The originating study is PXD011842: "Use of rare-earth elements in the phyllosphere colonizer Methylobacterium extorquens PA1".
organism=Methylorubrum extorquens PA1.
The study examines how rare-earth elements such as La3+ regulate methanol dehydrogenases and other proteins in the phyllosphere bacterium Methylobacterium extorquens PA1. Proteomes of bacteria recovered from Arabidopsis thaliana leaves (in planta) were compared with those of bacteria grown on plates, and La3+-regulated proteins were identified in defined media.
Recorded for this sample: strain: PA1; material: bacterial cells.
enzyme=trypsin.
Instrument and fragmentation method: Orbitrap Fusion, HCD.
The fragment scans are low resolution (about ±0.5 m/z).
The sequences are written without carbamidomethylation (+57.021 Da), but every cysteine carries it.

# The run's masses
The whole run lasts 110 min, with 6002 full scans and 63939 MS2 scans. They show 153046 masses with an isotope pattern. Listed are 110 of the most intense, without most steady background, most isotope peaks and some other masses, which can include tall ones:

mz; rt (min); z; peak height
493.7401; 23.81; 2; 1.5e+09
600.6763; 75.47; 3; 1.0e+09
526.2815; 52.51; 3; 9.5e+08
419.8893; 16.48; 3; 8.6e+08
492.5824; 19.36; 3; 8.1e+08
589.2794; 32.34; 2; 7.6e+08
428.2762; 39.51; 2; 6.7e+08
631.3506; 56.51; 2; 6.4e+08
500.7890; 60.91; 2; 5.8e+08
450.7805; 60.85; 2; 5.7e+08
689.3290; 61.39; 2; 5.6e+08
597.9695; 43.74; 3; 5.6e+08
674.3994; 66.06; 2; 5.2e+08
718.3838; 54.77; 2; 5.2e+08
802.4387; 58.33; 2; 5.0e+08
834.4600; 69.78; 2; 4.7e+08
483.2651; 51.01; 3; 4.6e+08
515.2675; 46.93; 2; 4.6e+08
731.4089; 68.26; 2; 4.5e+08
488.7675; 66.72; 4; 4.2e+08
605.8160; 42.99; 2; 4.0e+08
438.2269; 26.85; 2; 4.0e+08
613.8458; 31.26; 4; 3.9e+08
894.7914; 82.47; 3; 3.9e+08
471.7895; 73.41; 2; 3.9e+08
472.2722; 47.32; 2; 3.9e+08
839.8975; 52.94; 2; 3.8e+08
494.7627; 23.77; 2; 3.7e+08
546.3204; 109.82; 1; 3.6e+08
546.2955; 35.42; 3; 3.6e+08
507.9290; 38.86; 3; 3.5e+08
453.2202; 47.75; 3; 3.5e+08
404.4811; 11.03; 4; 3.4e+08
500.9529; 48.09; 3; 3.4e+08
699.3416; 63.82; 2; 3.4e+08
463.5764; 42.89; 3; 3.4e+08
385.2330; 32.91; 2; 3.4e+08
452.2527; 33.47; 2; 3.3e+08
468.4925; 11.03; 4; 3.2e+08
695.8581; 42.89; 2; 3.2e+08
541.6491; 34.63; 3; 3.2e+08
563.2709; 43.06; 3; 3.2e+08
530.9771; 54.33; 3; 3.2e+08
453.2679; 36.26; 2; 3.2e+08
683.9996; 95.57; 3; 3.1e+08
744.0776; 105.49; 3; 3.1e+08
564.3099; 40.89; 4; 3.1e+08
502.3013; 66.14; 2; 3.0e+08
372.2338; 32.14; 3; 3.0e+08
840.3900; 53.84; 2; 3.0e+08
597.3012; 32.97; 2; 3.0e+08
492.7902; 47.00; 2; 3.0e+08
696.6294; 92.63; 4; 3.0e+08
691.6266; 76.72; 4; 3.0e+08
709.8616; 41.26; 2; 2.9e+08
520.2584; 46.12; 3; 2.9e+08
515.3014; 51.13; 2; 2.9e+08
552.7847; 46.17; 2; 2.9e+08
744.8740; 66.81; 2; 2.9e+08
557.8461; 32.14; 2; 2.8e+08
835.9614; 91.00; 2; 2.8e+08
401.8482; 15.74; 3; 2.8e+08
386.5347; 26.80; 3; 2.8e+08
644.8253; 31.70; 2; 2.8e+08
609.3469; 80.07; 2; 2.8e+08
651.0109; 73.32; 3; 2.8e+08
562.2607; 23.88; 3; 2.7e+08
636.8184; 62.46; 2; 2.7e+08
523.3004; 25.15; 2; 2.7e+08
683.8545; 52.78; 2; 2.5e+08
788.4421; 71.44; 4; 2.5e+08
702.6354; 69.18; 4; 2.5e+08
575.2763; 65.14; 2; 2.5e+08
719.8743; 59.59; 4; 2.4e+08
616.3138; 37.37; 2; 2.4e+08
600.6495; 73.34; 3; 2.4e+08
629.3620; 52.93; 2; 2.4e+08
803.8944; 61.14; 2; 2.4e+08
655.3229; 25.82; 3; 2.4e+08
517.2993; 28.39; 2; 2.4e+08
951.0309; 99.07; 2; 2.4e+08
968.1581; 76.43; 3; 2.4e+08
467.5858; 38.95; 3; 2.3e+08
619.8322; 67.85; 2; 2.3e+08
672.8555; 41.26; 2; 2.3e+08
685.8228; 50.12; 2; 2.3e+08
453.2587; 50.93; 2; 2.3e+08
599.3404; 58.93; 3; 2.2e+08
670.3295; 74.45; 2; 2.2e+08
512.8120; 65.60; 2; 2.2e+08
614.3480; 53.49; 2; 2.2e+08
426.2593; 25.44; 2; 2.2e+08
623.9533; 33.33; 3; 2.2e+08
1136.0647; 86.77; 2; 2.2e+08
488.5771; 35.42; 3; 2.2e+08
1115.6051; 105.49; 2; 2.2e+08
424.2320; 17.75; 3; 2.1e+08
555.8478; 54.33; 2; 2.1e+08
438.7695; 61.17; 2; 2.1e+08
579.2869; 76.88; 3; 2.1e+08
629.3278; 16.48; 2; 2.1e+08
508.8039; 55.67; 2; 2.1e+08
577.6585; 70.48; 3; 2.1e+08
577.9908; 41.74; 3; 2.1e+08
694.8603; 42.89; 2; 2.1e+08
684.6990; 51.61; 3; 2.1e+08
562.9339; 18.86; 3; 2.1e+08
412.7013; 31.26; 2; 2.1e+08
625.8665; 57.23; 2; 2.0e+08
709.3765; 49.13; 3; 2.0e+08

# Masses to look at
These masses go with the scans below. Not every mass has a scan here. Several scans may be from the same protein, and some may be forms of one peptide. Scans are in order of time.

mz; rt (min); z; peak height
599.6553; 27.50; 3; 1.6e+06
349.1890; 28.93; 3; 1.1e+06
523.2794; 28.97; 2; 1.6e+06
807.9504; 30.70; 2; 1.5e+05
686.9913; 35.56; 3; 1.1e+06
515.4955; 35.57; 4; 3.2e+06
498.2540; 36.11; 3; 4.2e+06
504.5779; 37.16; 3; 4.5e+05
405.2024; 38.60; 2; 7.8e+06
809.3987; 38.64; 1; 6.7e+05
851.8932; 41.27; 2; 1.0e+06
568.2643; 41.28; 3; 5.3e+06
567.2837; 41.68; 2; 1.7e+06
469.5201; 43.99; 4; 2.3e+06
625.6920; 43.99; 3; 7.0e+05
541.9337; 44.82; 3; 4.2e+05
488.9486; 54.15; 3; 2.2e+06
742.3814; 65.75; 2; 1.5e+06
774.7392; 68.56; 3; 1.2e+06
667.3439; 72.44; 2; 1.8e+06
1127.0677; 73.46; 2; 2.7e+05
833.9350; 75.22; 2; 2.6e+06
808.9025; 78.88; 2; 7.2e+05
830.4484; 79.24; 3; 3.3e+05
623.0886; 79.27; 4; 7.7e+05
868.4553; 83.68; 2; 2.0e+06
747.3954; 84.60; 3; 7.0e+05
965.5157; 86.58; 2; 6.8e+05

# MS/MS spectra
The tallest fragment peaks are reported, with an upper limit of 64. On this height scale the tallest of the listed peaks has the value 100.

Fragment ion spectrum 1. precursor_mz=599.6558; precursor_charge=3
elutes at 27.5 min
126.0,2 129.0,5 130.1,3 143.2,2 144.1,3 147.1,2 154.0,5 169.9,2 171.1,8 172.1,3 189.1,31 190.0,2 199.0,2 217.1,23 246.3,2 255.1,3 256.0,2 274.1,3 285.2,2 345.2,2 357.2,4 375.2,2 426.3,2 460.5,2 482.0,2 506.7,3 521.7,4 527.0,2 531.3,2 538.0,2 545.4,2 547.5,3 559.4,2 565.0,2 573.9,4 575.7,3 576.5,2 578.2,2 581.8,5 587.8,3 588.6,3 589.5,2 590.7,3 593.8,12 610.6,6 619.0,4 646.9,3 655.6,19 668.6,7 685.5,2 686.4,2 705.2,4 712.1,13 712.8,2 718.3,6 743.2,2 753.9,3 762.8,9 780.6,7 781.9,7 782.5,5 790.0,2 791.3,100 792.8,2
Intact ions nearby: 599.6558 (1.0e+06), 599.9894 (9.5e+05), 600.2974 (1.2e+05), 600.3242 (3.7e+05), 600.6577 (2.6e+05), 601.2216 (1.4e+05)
First choice: SEGTIDTGQKGIAGHVVK (prob. 99%)
Assignments:
147.1  y1
189.1  a2
217.1  b2
274.1  b3
357.2  b4-H2O
375.2  b4
547.5  y11 2+
593.8  parent-H2O 3+
610.6  y6
655.6  y13 2+
712.1  y14 2+
762.8  y15 2+
780.6  y8
791.3  y16 2+

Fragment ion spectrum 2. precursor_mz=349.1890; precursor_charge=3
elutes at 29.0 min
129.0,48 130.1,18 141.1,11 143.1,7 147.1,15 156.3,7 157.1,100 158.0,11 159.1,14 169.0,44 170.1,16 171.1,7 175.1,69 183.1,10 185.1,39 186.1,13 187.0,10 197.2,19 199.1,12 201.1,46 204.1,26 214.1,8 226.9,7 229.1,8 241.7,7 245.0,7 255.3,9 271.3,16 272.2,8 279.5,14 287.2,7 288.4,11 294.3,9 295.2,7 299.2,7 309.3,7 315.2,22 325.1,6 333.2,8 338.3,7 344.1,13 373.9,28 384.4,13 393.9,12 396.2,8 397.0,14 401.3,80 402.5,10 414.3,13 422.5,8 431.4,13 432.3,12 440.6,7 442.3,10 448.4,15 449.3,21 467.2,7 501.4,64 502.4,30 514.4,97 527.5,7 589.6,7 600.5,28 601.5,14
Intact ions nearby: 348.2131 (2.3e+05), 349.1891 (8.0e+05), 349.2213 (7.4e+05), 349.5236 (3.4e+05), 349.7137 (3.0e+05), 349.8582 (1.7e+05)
First choice: DLKGLADEGK (prob. 90%)
Assignments:
129.0  y1-H2O
147.1  y1
201.1  a2
204.1  y2
229.1  b2
315.2  y3-H2O
333.2  y3
396.2  b4-H2O
414.3  b4
448.4  y4
527.5  b5

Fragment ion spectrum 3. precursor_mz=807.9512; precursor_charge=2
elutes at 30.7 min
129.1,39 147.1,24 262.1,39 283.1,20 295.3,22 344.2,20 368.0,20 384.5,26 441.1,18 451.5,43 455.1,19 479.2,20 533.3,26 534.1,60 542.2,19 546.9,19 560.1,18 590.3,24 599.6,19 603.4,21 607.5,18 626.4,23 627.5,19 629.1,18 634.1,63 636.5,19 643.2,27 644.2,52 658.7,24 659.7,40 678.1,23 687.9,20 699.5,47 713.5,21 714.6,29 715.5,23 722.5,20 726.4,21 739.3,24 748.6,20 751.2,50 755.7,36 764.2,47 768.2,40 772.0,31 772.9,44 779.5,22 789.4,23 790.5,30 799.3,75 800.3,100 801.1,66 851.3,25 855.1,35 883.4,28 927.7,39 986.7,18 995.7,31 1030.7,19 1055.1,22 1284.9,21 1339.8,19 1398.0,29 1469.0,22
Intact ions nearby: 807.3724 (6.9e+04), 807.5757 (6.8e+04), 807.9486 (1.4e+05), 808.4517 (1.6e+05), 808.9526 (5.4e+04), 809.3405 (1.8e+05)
First choice: RGVAQGGSTLTQQLAK (prob. 99%)
Assignments:
129.1  a1 or y1-H2O
147.1  y1
295.3  b3-H2O
384.5  b4
626.4  b7
643.2  b13 2+ or y13-H2O 2+
699.5  b14 2+
713.5  b8
799.3  parent-H2O 2+
927.7  b10
1284.9  b13
1398.0  b14
1469.0  b15

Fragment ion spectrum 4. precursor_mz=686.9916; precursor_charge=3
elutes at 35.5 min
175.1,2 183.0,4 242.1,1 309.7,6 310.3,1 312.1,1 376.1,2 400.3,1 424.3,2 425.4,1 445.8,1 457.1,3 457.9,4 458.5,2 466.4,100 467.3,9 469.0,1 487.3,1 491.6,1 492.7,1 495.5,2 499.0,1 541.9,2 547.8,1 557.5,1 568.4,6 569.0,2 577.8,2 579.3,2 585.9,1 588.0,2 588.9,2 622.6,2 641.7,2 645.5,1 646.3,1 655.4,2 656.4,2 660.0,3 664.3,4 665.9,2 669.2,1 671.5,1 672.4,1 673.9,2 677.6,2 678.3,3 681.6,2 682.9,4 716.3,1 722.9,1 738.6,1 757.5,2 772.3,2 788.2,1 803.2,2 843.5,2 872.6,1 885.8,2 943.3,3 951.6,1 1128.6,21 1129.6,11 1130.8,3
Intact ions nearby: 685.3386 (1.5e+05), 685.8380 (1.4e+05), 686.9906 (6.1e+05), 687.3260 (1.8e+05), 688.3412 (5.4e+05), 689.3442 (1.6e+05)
First choice: AGLDAWRDQDPSESRAER (prob. 90%)
Assignments:
175.1  y1
309.7  y5 2+
466.4  y8 2+
568.4  y14 3+
588.0  y10 2+
1128.6  b10
1129.6  b10 iso1

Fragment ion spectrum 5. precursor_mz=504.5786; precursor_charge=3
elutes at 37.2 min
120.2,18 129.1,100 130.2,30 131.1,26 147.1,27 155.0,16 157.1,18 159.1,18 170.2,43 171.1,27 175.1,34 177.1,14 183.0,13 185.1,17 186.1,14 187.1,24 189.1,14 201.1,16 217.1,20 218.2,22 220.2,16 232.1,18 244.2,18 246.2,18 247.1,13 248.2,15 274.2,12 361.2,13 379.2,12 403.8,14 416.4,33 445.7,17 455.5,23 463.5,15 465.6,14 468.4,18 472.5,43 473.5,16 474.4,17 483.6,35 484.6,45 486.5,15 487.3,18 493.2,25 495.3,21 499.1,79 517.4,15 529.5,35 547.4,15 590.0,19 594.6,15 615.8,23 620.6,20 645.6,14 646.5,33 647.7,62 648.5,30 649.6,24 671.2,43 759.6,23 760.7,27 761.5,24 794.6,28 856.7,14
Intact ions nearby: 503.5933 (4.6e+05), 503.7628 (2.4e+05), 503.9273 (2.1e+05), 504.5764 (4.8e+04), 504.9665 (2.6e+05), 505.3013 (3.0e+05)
First choice: no confident match

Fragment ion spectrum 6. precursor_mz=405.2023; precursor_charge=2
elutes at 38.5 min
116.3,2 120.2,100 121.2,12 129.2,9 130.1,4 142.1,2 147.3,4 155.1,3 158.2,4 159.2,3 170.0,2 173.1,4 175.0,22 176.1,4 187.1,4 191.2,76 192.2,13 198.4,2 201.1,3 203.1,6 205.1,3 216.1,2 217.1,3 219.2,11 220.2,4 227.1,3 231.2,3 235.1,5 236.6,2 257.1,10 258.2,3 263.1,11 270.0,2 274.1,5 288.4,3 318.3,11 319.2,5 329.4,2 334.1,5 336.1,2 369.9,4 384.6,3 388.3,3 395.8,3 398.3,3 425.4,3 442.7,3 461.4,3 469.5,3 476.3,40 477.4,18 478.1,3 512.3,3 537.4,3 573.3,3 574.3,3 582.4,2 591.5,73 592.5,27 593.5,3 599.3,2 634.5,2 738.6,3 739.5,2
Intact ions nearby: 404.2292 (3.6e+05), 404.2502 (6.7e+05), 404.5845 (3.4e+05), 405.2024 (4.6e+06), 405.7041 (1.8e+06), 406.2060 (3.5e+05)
First choice: AFDAMVR (prob. 98%)
Assignments:
120.2  imm(F)
158.2  y1-NH3
175.0  y1
191.2  a2
201.1  b2-H2O
219.2  b2
257.1  y2-NH3
274.1  y2
334.1  b3
476.3  y4
477.4  y4 iso1
573.3  y5-H2O
574.3  y5-NH3
591.5  y5
592.5  y5 iso1

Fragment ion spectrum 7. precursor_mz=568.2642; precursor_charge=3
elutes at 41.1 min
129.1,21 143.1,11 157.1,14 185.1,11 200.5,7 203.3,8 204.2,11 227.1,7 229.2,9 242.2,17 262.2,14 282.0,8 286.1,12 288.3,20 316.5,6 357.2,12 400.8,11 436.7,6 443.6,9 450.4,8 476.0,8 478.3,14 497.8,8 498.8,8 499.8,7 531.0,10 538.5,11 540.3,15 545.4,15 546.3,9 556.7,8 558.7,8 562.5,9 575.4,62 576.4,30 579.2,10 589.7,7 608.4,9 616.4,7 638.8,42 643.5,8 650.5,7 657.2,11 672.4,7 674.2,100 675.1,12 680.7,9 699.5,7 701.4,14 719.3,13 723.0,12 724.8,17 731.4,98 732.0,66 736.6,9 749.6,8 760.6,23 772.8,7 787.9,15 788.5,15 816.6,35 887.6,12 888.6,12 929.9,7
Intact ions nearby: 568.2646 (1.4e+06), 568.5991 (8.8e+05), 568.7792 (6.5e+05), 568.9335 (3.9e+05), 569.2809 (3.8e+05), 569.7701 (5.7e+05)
First choice: AGLDAWRDQDPSESR (prob. 99%)
Assignments:
129.1  b2
242.2  b3
262.2  y2
288.3  y5 2+
357.2  b4
478.3  y4
545.4  y9 2+
562.5  parent-H2O 3+
575.4  y5
576.4  y5 iso1
638.8  y10 2+
657.2  b12 2+
672.4  y6-H2O
674.2  y11 2+
731.4  y12 2+
787.9  y13 2+
816.6  y14 2+

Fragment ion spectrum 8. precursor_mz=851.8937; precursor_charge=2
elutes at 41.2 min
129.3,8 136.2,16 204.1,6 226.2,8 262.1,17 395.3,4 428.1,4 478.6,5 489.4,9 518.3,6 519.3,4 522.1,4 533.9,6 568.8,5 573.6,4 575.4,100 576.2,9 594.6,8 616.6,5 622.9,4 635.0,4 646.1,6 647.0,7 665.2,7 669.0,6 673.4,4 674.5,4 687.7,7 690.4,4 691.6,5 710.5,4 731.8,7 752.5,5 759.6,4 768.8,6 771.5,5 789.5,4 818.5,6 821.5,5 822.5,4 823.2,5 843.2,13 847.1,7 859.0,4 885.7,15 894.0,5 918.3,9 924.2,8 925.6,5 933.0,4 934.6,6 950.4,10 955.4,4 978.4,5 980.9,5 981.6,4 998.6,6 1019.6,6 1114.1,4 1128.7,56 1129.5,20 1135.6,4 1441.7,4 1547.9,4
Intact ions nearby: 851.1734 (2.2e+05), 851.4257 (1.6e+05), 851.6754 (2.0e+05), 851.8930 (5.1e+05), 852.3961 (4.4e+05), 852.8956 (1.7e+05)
The same neutral mass as scan 7, in a different charge state and at about the same time. Shared peaks include that scan's b2, y2 and y5.
First choice: AGLDAWRDQDPSESR (prob. 99%)
Assignments:
129.3  b2
262.1  y2
575.4  y5
673.4  y6-NH3
690.4  y6
752.5  b7-H2O
818.5  y7
843.2  parent-H2O 2+
885.7  b8
1128.7  b10
1129.5  b10 iso1
1441.7  b13

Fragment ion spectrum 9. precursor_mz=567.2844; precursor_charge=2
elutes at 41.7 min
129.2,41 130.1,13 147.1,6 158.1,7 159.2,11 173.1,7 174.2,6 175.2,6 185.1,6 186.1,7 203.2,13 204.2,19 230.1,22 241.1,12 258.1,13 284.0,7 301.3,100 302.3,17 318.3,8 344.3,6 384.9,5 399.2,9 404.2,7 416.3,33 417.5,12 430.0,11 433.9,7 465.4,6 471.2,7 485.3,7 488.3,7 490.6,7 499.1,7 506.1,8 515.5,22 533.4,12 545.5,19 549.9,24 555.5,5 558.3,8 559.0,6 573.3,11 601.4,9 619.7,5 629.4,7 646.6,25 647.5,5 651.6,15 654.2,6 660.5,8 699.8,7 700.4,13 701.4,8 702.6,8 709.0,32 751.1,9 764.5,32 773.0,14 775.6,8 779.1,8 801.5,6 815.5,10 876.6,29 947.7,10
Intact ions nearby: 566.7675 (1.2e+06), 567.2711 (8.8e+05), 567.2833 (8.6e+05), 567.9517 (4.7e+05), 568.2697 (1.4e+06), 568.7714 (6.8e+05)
First choice: WATEIETGAR (prob. 95%)
Assignments:
158.1  y1-NH3
230.1  a2
258.1  b2
404.2  y4
488.3  b4
533.4  y5
601.4  b5
629.4  y6-NH3
646.6  y6
647.5  y6 iso1
775.6  y7
876.6  y8
947.7  y9

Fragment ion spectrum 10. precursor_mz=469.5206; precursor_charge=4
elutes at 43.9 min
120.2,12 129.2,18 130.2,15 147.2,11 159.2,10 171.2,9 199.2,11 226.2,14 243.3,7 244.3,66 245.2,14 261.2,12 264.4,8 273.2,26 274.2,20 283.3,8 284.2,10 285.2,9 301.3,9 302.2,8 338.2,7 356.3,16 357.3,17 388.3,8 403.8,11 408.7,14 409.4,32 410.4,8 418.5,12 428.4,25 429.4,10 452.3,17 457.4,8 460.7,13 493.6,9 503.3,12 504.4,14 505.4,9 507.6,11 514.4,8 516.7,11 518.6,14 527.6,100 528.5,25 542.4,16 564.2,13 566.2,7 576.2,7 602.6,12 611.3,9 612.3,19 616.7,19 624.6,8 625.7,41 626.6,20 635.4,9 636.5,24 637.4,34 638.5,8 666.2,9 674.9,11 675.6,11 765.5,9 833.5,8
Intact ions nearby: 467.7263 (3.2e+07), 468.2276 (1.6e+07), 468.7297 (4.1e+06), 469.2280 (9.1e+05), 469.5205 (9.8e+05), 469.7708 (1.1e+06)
First choice: AFHTATGGRPGPVVVALPK (prob. 99%)
Assignments:
120.2  imm(F)
129.2  y1-H2O
147.2  y1
226.2  y2-H2O
244.3  y2
264.4  y5 2+
338.2  b3-H2O
356.3  b3
357.3  y3
428.4  y4
457.4  b4
527.6  b11 2+ or y5
576.2  b12 2+
625.7  b13 2+
626.6  y6
674.9  b14 2+ or y14 2+

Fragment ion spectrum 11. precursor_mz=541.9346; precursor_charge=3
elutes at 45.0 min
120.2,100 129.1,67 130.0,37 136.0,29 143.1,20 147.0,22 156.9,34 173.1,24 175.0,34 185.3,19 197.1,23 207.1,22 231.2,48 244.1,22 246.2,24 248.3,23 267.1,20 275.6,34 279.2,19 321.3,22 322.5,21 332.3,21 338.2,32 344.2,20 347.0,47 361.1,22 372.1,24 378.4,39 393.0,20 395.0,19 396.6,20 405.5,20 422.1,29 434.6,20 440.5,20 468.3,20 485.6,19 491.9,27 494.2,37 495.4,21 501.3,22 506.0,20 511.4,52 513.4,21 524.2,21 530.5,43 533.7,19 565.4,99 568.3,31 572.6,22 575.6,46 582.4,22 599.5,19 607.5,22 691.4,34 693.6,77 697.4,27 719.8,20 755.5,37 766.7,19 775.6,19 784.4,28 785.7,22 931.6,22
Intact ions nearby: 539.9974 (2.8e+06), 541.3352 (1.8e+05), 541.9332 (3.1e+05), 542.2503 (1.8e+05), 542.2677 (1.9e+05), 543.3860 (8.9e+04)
First choice: RQGPEESFQAFTAR (prob. 99%)
Assignments:
120.2  imm(F)
129.1  a1
143.1  b2 2+
175.0  y1
246.2  y2
347.0  y3
393.0  b7 2+
494.2  y4
530.5  b9 2+
565.4  y5
568.3  b5
693.6  y6
697.4  b6
784.4  b7

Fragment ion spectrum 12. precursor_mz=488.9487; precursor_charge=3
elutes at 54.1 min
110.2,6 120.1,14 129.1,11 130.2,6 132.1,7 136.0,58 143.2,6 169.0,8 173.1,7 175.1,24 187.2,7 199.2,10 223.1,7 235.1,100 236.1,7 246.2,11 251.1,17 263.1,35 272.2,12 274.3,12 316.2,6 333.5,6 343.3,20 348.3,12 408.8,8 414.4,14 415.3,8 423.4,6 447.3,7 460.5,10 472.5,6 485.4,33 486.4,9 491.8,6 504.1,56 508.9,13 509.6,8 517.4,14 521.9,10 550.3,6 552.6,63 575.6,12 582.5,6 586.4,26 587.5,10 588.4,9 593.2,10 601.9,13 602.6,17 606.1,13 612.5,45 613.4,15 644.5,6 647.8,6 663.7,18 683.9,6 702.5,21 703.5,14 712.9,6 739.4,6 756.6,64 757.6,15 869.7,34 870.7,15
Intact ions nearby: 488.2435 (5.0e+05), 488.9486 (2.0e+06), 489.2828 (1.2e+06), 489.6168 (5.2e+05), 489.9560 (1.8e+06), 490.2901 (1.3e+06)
First choice: VYVPHLGITAAPAR (prob. 99%)
Assignments:
110.2  imm(H)
136.0  imm(Y)
175.1  y1
235.1  a2
246.2  y2
263.1  b2
343.3  y3
414.4  y4
485.4  y5
486.4  y5 iso1
504.1  y10 2+
517.4  b10-H2O 2+
552.6  y11 2+
586.4  y6
587.5  y6 iso1
756.6  y8
757.6  y8 iso1
869.7  y9
870.7  y9 iso1

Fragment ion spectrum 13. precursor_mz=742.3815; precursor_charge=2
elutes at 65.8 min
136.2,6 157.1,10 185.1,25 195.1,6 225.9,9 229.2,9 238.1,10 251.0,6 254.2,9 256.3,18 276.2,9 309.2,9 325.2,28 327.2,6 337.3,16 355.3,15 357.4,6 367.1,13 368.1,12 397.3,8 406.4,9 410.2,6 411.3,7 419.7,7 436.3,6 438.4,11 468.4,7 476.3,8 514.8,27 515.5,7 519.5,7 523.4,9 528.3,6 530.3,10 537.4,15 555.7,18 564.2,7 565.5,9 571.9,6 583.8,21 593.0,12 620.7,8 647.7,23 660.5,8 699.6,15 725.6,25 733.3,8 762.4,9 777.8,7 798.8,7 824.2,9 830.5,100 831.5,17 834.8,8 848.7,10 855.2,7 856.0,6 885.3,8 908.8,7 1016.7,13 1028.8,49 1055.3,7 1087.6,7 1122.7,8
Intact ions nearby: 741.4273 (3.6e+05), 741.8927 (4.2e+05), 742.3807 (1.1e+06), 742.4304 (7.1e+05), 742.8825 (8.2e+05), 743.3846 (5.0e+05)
First choice: LDAPASVPWAAETR (prob. 99%)
Assignments:
229.2  b2
276.2  y2
397.3  b4
468.4  b5
476.3  y4
537.4  b6-H2O
593.0  y11 2+
830.5  y7
831.5  y7 iso1
1016.7  y9
1087.6  y10

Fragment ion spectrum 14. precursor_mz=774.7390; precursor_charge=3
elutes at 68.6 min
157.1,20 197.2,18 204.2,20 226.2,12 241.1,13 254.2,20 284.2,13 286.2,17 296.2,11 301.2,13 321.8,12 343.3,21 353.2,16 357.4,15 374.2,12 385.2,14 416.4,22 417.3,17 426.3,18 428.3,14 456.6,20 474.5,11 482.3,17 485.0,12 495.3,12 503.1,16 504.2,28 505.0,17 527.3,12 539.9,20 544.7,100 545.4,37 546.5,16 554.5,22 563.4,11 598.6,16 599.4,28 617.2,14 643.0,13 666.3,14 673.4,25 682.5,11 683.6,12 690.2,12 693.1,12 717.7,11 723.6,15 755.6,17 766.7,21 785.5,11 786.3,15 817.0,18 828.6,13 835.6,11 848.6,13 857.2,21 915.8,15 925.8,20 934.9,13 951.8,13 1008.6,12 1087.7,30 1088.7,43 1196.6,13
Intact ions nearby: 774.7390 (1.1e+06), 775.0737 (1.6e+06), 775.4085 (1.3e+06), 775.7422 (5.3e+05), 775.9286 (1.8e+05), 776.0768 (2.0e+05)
First choice: NKVLAEVPVGVEPEGMGLSPDGK (prob. 90%)
Assignments:
204.2  y2
226.2  b2-NH3
301.2  y3-H2O
416.4  y4
426.3  b8 2+
544.7  y11 2+
599.4  y6-NH3
673.4  y7
934.9  y19 2+
1087.7  y11
1088.7  b22 2+

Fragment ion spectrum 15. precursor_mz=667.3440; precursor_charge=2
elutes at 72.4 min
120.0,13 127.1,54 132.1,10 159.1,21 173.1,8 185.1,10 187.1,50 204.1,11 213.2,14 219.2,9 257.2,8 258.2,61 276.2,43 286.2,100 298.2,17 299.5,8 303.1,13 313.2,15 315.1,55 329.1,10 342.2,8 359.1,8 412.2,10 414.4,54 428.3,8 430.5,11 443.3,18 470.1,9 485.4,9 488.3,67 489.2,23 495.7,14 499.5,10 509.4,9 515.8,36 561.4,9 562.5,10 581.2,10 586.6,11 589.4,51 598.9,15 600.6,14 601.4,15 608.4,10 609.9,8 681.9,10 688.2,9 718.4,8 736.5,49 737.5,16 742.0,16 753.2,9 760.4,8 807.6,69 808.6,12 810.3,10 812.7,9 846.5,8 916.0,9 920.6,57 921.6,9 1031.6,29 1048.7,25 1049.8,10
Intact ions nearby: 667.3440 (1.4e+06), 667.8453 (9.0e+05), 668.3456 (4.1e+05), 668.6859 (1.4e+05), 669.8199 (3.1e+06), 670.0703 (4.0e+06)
First choice: VWQLAFTPDEK (prob. 99%)
Assignments:
120.0  imm(F)
159.1  imm(W)
258.2  a2
276.2  y2
286.2  b2
414.4  b3
488.3  y4
489.2  y4 iso1
499.5  a4
509.4  b4-H2O
589.4  y5
718.4  y6-H2O
736.5  y6
737.5  y6 iso1
807.6  y7
808.6  y7 iso1
846.5  b7
920.6  y8
921.6  y8 iso1
1031.6  y9-NH3
1048.7  y9
1049.8  y9 iso1

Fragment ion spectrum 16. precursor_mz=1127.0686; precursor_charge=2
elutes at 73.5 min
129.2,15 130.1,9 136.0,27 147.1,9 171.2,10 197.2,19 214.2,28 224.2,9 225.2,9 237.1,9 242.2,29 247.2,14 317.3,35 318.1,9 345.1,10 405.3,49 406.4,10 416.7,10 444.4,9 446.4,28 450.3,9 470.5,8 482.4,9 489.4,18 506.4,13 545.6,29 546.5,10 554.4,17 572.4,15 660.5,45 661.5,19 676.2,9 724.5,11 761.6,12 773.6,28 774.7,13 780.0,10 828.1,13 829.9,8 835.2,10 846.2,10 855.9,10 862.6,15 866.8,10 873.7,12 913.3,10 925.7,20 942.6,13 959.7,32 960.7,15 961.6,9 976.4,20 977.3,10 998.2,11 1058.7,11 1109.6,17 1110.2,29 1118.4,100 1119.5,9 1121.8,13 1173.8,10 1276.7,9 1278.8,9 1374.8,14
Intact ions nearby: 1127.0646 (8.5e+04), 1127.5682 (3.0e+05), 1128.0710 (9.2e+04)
First choice: QLYTTNGTSNDVSVIDVEGLK (prob. 99%)
Assignments:
129.2  y1-H2O
136.0  imm(Y)
147.1  y1
214.2  a2
224.2  b2-H2O
225.2  b2-NH3
242.2  b2
317.3  y3
405.3  b3
406.4  b3 iso1
446.4  y4
489.4  b4-NH3
506.4  b4
545.6  y5
546.5  y5 iso1
660.5  y6
661.5  y6 iso1
761.6  b7-NH3
773.6  y7
774.7  y7 iso1
862.6  b8-NH3
942.6  y9-NH3
959.7  y9
960.7  y9 iso1
1058.7  y10
1118.4  parent-H2O 2+
1173.8  y11
1276.7  b12-H2O
1374.8  y13

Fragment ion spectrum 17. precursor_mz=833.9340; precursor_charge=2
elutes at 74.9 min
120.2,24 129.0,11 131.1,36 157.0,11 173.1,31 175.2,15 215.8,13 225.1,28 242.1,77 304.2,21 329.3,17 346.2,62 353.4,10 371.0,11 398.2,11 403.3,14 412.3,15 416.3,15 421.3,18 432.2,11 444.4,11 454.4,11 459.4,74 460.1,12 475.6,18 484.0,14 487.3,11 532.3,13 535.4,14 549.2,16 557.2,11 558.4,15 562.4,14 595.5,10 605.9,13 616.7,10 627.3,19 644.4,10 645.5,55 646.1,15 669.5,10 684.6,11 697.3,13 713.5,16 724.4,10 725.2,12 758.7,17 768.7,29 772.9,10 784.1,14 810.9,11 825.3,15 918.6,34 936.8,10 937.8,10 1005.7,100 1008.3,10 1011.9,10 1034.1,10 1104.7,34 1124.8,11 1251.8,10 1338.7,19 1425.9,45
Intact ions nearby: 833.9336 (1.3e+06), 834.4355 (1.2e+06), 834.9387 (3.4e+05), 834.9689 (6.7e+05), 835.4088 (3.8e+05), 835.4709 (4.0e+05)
First choice: IQSSFVSCISVLGNR (prob. 99%)
Assignments:
120.2  imm(F)
175.2  y1
225.1  b2-NH3
242.1  b2
329.3  b3
346.2  y3
398.2  b4-H2O
416.3  b4
459.4  y4
460.1  y8 2+
535.4  a5
558.4  y5
644.4  b6-H2O
645.5  y6
713.5  y13 2+
758.7  y7
825.3  parent-H2O 2+
918.6  y8
1005.7  y9
1104.7  y10
1251.8  y11
1338.7  y12
1425.9  y13

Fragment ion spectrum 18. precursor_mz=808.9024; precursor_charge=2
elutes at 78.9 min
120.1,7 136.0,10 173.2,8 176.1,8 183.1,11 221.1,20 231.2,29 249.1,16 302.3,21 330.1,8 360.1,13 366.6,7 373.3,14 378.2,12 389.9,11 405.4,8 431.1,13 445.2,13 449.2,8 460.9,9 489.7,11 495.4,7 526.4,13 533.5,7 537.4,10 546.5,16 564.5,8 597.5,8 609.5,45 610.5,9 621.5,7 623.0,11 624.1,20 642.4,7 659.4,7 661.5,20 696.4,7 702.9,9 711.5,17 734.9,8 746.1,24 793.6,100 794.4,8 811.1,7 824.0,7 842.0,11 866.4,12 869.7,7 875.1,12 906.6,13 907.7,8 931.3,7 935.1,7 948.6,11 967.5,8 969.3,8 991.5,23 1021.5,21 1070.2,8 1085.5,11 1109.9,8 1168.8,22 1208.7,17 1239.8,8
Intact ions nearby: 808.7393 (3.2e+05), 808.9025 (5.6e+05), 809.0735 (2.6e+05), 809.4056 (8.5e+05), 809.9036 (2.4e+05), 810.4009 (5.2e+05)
First choice: FTEAFDLPVATSYR (prob. 99%)
Assignments:
136.0  imm(Y)
221.1  a2
231.2  b2-H2O
249.1  b2
360.1  b3-H2O
378.2  b3
431.1  b4-H2O
449.2  b4
526.4  y4
597.5  y5
696.4  y6
711.5  b6
793.6  y7
906.6  y8
907.7  y8 iso1
1021.5  y9
1168.8  y10
1239.8  y11

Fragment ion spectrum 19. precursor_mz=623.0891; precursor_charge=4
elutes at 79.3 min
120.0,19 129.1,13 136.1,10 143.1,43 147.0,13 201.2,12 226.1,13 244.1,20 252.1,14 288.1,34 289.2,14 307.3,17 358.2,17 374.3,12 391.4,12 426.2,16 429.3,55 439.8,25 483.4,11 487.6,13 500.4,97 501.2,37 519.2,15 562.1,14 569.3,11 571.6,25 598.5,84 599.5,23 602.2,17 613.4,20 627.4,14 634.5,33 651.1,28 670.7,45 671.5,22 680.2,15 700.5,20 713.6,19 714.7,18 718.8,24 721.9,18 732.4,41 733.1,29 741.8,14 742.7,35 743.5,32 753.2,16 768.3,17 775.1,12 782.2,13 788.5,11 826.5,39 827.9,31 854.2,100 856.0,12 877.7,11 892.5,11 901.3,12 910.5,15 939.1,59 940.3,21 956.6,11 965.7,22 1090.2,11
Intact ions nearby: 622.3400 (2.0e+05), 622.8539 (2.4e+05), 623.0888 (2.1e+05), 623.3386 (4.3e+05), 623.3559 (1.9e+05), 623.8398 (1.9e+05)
First choice: RLPLFDPLHPNYAGDLGLAANPK (prob. 99%)
Assignments:
120.0  imm(F)
129.1  y1-H2O or a1
136.1  imm(Y)
147.0  y1
244.1  y2
307.3  y6 2+
358.2  y3
429.3  y4
500.4  y5
501.2  y5 iso1
613.4  y6
627.4  b5
651.1  b11 2+
670.7  y7 or y19 3+
732.4  b12 2+
742.7  b6
768.3  b13 2+
854.2  b15 2+
910.5  b16 2+
939.1  b17 2+

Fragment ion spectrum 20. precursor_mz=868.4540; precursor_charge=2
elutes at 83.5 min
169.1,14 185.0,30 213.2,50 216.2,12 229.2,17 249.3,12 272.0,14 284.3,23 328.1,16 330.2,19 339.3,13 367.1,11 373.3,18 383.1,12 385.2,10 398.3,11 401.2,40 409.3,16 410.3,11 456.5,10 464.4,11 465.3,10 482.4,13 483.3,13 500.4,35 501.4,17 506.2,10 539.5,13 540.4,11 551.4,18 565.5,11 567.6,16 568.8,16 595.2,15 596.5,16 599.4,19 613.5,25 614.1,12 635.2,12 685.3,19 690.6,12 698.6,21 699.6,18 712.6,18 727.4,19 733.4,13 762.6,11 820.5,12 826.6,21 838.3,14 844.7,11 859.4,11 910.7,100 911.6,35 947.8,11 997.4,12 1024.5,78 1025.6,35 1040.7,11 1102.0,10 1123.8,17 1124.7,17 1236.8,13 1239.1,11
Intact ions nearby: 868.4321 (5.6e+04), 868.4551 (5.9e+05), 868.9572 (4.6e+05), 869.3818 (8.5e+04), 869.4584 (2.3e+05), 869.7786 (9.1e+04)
First choice: VLATDLVNPDFAAYAR (prob. 99%)
Assignments:
213.2  b2
229.2  y2-NH3
284.3  b3
385.2  b4
409.3  y3
482.4  b5-H2O
500.4  b5
551.4  y5
613.5  b6
698.6  y6
712.6  b7
762.6  y14 2+
826.6  b8
859.4  parent-H2O 2+
910.7  y8
911.6  y8 iso1
1024.5  y9
1025.6  y9 iso1
1123.8  y10
1236.8  y11

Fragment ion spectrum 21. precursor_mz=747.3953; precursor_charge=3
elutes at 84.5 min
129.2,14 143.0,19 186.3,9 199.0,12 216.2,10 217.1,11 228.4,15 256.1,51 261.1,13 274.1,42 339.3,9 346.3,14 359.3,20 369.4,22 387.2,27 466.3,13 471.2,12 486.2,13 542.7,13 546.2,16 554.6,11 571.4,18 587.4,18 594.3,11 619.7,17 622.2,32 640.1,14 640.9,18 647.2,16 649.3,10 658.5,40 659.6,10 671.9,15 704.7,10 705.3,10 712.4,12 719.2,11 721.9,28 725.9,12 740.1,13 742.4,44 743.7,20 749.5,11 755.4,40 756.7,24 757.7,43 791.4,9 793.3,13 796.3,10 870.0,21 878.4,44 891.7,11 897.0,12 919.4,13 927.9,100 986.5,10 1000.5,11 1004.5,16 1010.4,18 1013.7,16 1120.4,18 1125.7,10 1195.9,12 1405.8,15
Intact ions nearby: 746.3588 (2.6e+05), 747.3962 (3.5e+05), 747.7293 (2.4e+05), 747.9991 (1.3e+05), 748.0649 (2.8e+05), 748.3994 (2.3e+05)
First choice: DTGIVLRPEDCNLVADAIIR (prob. 90%)
Assignments:
199.0  b2-H2O
217.1  b2
256.1  b3-H2O
274.1  b3
387.2  b4
486.2  b5
571.4  a6
587.4  y5
658.5  y6
659.6  y6 iso1
742.4  b13 2+
743.7  y13 2+
755.4  b7
757.7  y7
878.4  y15 2+
927.9  y16 2+

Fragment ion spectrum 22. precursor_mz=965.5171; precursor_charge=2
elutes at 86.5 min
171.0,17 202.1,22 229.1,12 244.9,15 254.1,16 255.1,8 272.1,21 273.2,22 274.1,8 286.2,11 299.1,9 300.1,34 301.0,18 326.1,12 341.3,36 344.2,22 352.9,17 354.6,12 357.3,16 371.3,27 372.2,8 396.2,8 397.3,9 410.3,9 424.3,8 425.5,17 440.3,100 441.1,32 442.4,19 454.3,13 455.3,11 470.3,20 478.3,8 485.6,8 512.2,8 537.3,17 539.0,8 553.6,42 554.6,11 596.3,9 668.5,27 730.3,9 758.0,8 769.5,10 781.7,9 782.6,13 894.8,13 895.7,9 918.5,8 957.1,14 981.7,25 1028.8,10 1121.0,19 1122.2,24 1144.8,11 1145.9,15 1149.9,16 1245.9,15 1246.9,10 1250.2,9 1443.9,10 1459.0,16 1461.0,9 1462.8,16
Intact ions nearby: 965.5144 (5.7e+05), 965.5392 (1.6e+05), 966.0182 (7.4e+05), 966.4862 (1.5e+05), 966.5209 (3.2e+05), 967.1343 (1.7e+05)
First choice: LGEVASQTYSLLDIPAPR (prob. 98%)
Assignments:
171.0  b2
254.1  y2-H2O
272.1  y2 or a3
300.1  b3
371.3  a4
440.3  y4
441.1  y4 iso1
442.4  a5
470.3  b5
553.6  y5
554.6  y5 iso1
668.5  y6 or b7-NH3
769.5  b8-NH3
781.7  y7
894.8  y8
895.7  y8 iso1
981.7  y9
1144.8  y10
1245.9  y11
1246.9  y11 iso1
1443.9  y13-NH3
1461.0  y13

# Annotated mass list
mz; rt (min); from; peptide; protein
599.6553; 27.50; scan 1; SEGTIDTGQKGIAGHVVK; Flagellar motor protein MotA (A0A1S1P1C1)
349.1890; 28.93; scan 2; DLKGLADEGK; alaS
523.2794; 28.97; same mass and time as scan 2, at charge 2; DLKGLADEGK; alaS
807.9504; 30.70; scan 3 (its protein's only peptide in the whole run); RGVAQGGSTLTQQLAK; PBP1A family penicillin-binding protein (A0AAX3WHN3) (rests on one peptide)
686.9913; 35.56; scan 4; AGLDAWRDQDPSESRAER; Flagellar motor protein MotA (A0A1S1P1C1)
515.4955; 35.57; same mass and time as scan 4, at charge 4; AGLDAWRDQDPSESRAER; Flagellar motor protein MotA (A0A1S1P1C1)
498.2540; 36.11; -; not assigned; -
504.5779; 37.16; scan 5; not assigned; -
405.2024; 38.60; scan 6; AFDAMVR; Flagellar motor protein MotA (A0A1S1P1C1)
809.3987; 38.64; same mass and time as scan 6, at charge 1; AFDAMVR; Flagellar motor protein MotA (A0A1S1P1C1)
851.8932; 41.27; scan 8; AGLDAWRDQDPSESR; Flagellar motor protein MotA (A0A1S1P1C1)
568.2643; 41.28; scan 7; AGLDAWRDQDPSESR; Flagellar motor protein MotA (A0A1S1P1C1)
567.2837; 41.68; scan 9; WATEIETGAR; Thiamine pyrophosphate protein domain protein TPP-binding (B7KU35)
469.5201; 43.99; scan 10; AFHTATGGRPGPVVVALPK; Thiamine pyrophosphate protein domain protein TPP-binding (B7KU35)
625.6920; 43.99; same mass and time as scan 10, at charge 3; AFHTATGGRPGPVVVALPK; Thiamine pyrophosphate protein domain protein TPP-binding (B7KU35)
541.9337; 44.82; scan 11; RQGPEESFQAFTAR; Putative ferredoxin--nitrite reductase (NirA-like) (A0A2N9AJL8)
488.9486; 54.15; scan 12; VYVPHLGITAAPAR; Thiamine pyrophosphate protein domain protein TPP-binding (B7KU35)
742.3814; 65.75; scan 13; LDAPASVPWAAETR; Thiamine pyrophosphate protein domain protein TPP-binding (B7KU35)
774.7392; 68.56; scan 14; NKVLAEVPVGVEPEGMGLSPDGK; 40-residue YVTN family beta-propeller repeat protein (Q8GEK5)
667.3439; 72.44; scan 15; VWQLAFTPDEK; 40-residue YVTN family beta-propeller repeat protein (Q8GEK5)
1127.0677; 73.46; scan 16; QLYTTNGTSNDVSVIDVEGLK; 40-residue YVTN family beta-propeller repeat protein (Q8GEK5)
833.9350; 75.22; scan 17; IQSSFVSCISVLGNR; Flagellar motor protein MotA (A0A1S1P1C1)
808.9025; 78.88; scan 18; FTEAFDLPVATSYR; Thiamine pyrophosphate protein domain protein TPP-binding (B7KU35)
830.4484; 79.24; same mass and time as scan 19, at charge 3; RLPLFDPLHPNYAGDLGLAANPK; Thiamine pyrophosphate protein domain protein TPP-binding (B7KU35)
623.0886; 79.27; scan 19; RLPLFDPLHPNYAGDLGLAANPK; Thiamine pyrophosphate protein domain protein TPP-binding (B7KU35)
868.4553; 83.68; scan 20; VLATDLVNPDFAAYAR; Thiamine pyrophosphate protein domain protein TPP-binding (B7KU35)
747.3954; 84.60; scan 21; DTGIVLRPEDCNLVADAIIR; Putative ferredoxin--nitrite reductase (NirA-like) (A0A2N9AJL8)
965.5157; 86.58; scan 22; LGEVASQTYSLLDIPAPR; Thiamine pyrophosphate protein domain protein TPP-binding (B7KU35)

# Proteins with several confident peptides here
- Scans 1, 4, 6, 7, 8 and 17: 5 peptides of Flagellar motor protein MotA (BK022_09820, A0A1S1P1C1, Methylorubrum extorquens). These scans cover residues 64-106 and 204-218 of its 233 residues.
- Scans 9, 10, 12, 13, 18, 19, 20 and 22: 8 peptides of Thiamine pyrophosphate protein domain protein TPP-binding (Mchl_5061, B7KU35, Methylorubrum extorquens). These scans cover residues 139-148, 156-174, 234-270, 288-305, 321-334, 342-355 and 495-510 of its 567 residues.
- Scans 11 and 21: 2 peptides of Putative ferredoxin--nitrite reductase (NirA-like) (TK0001_0820, A0A2N9AJL8, Methylorubrum extorquens). These scans cover residues 283-302 and 563-576 of its 596 residues.
- Scans 14, 15 and 16: 3 peptides of 40-residue YVTN family beta-propeller repeat protein (Q8GEK5, Methylorubrum extorquens). These scans cover residues 132-154 and 278-309 of its 328 residues.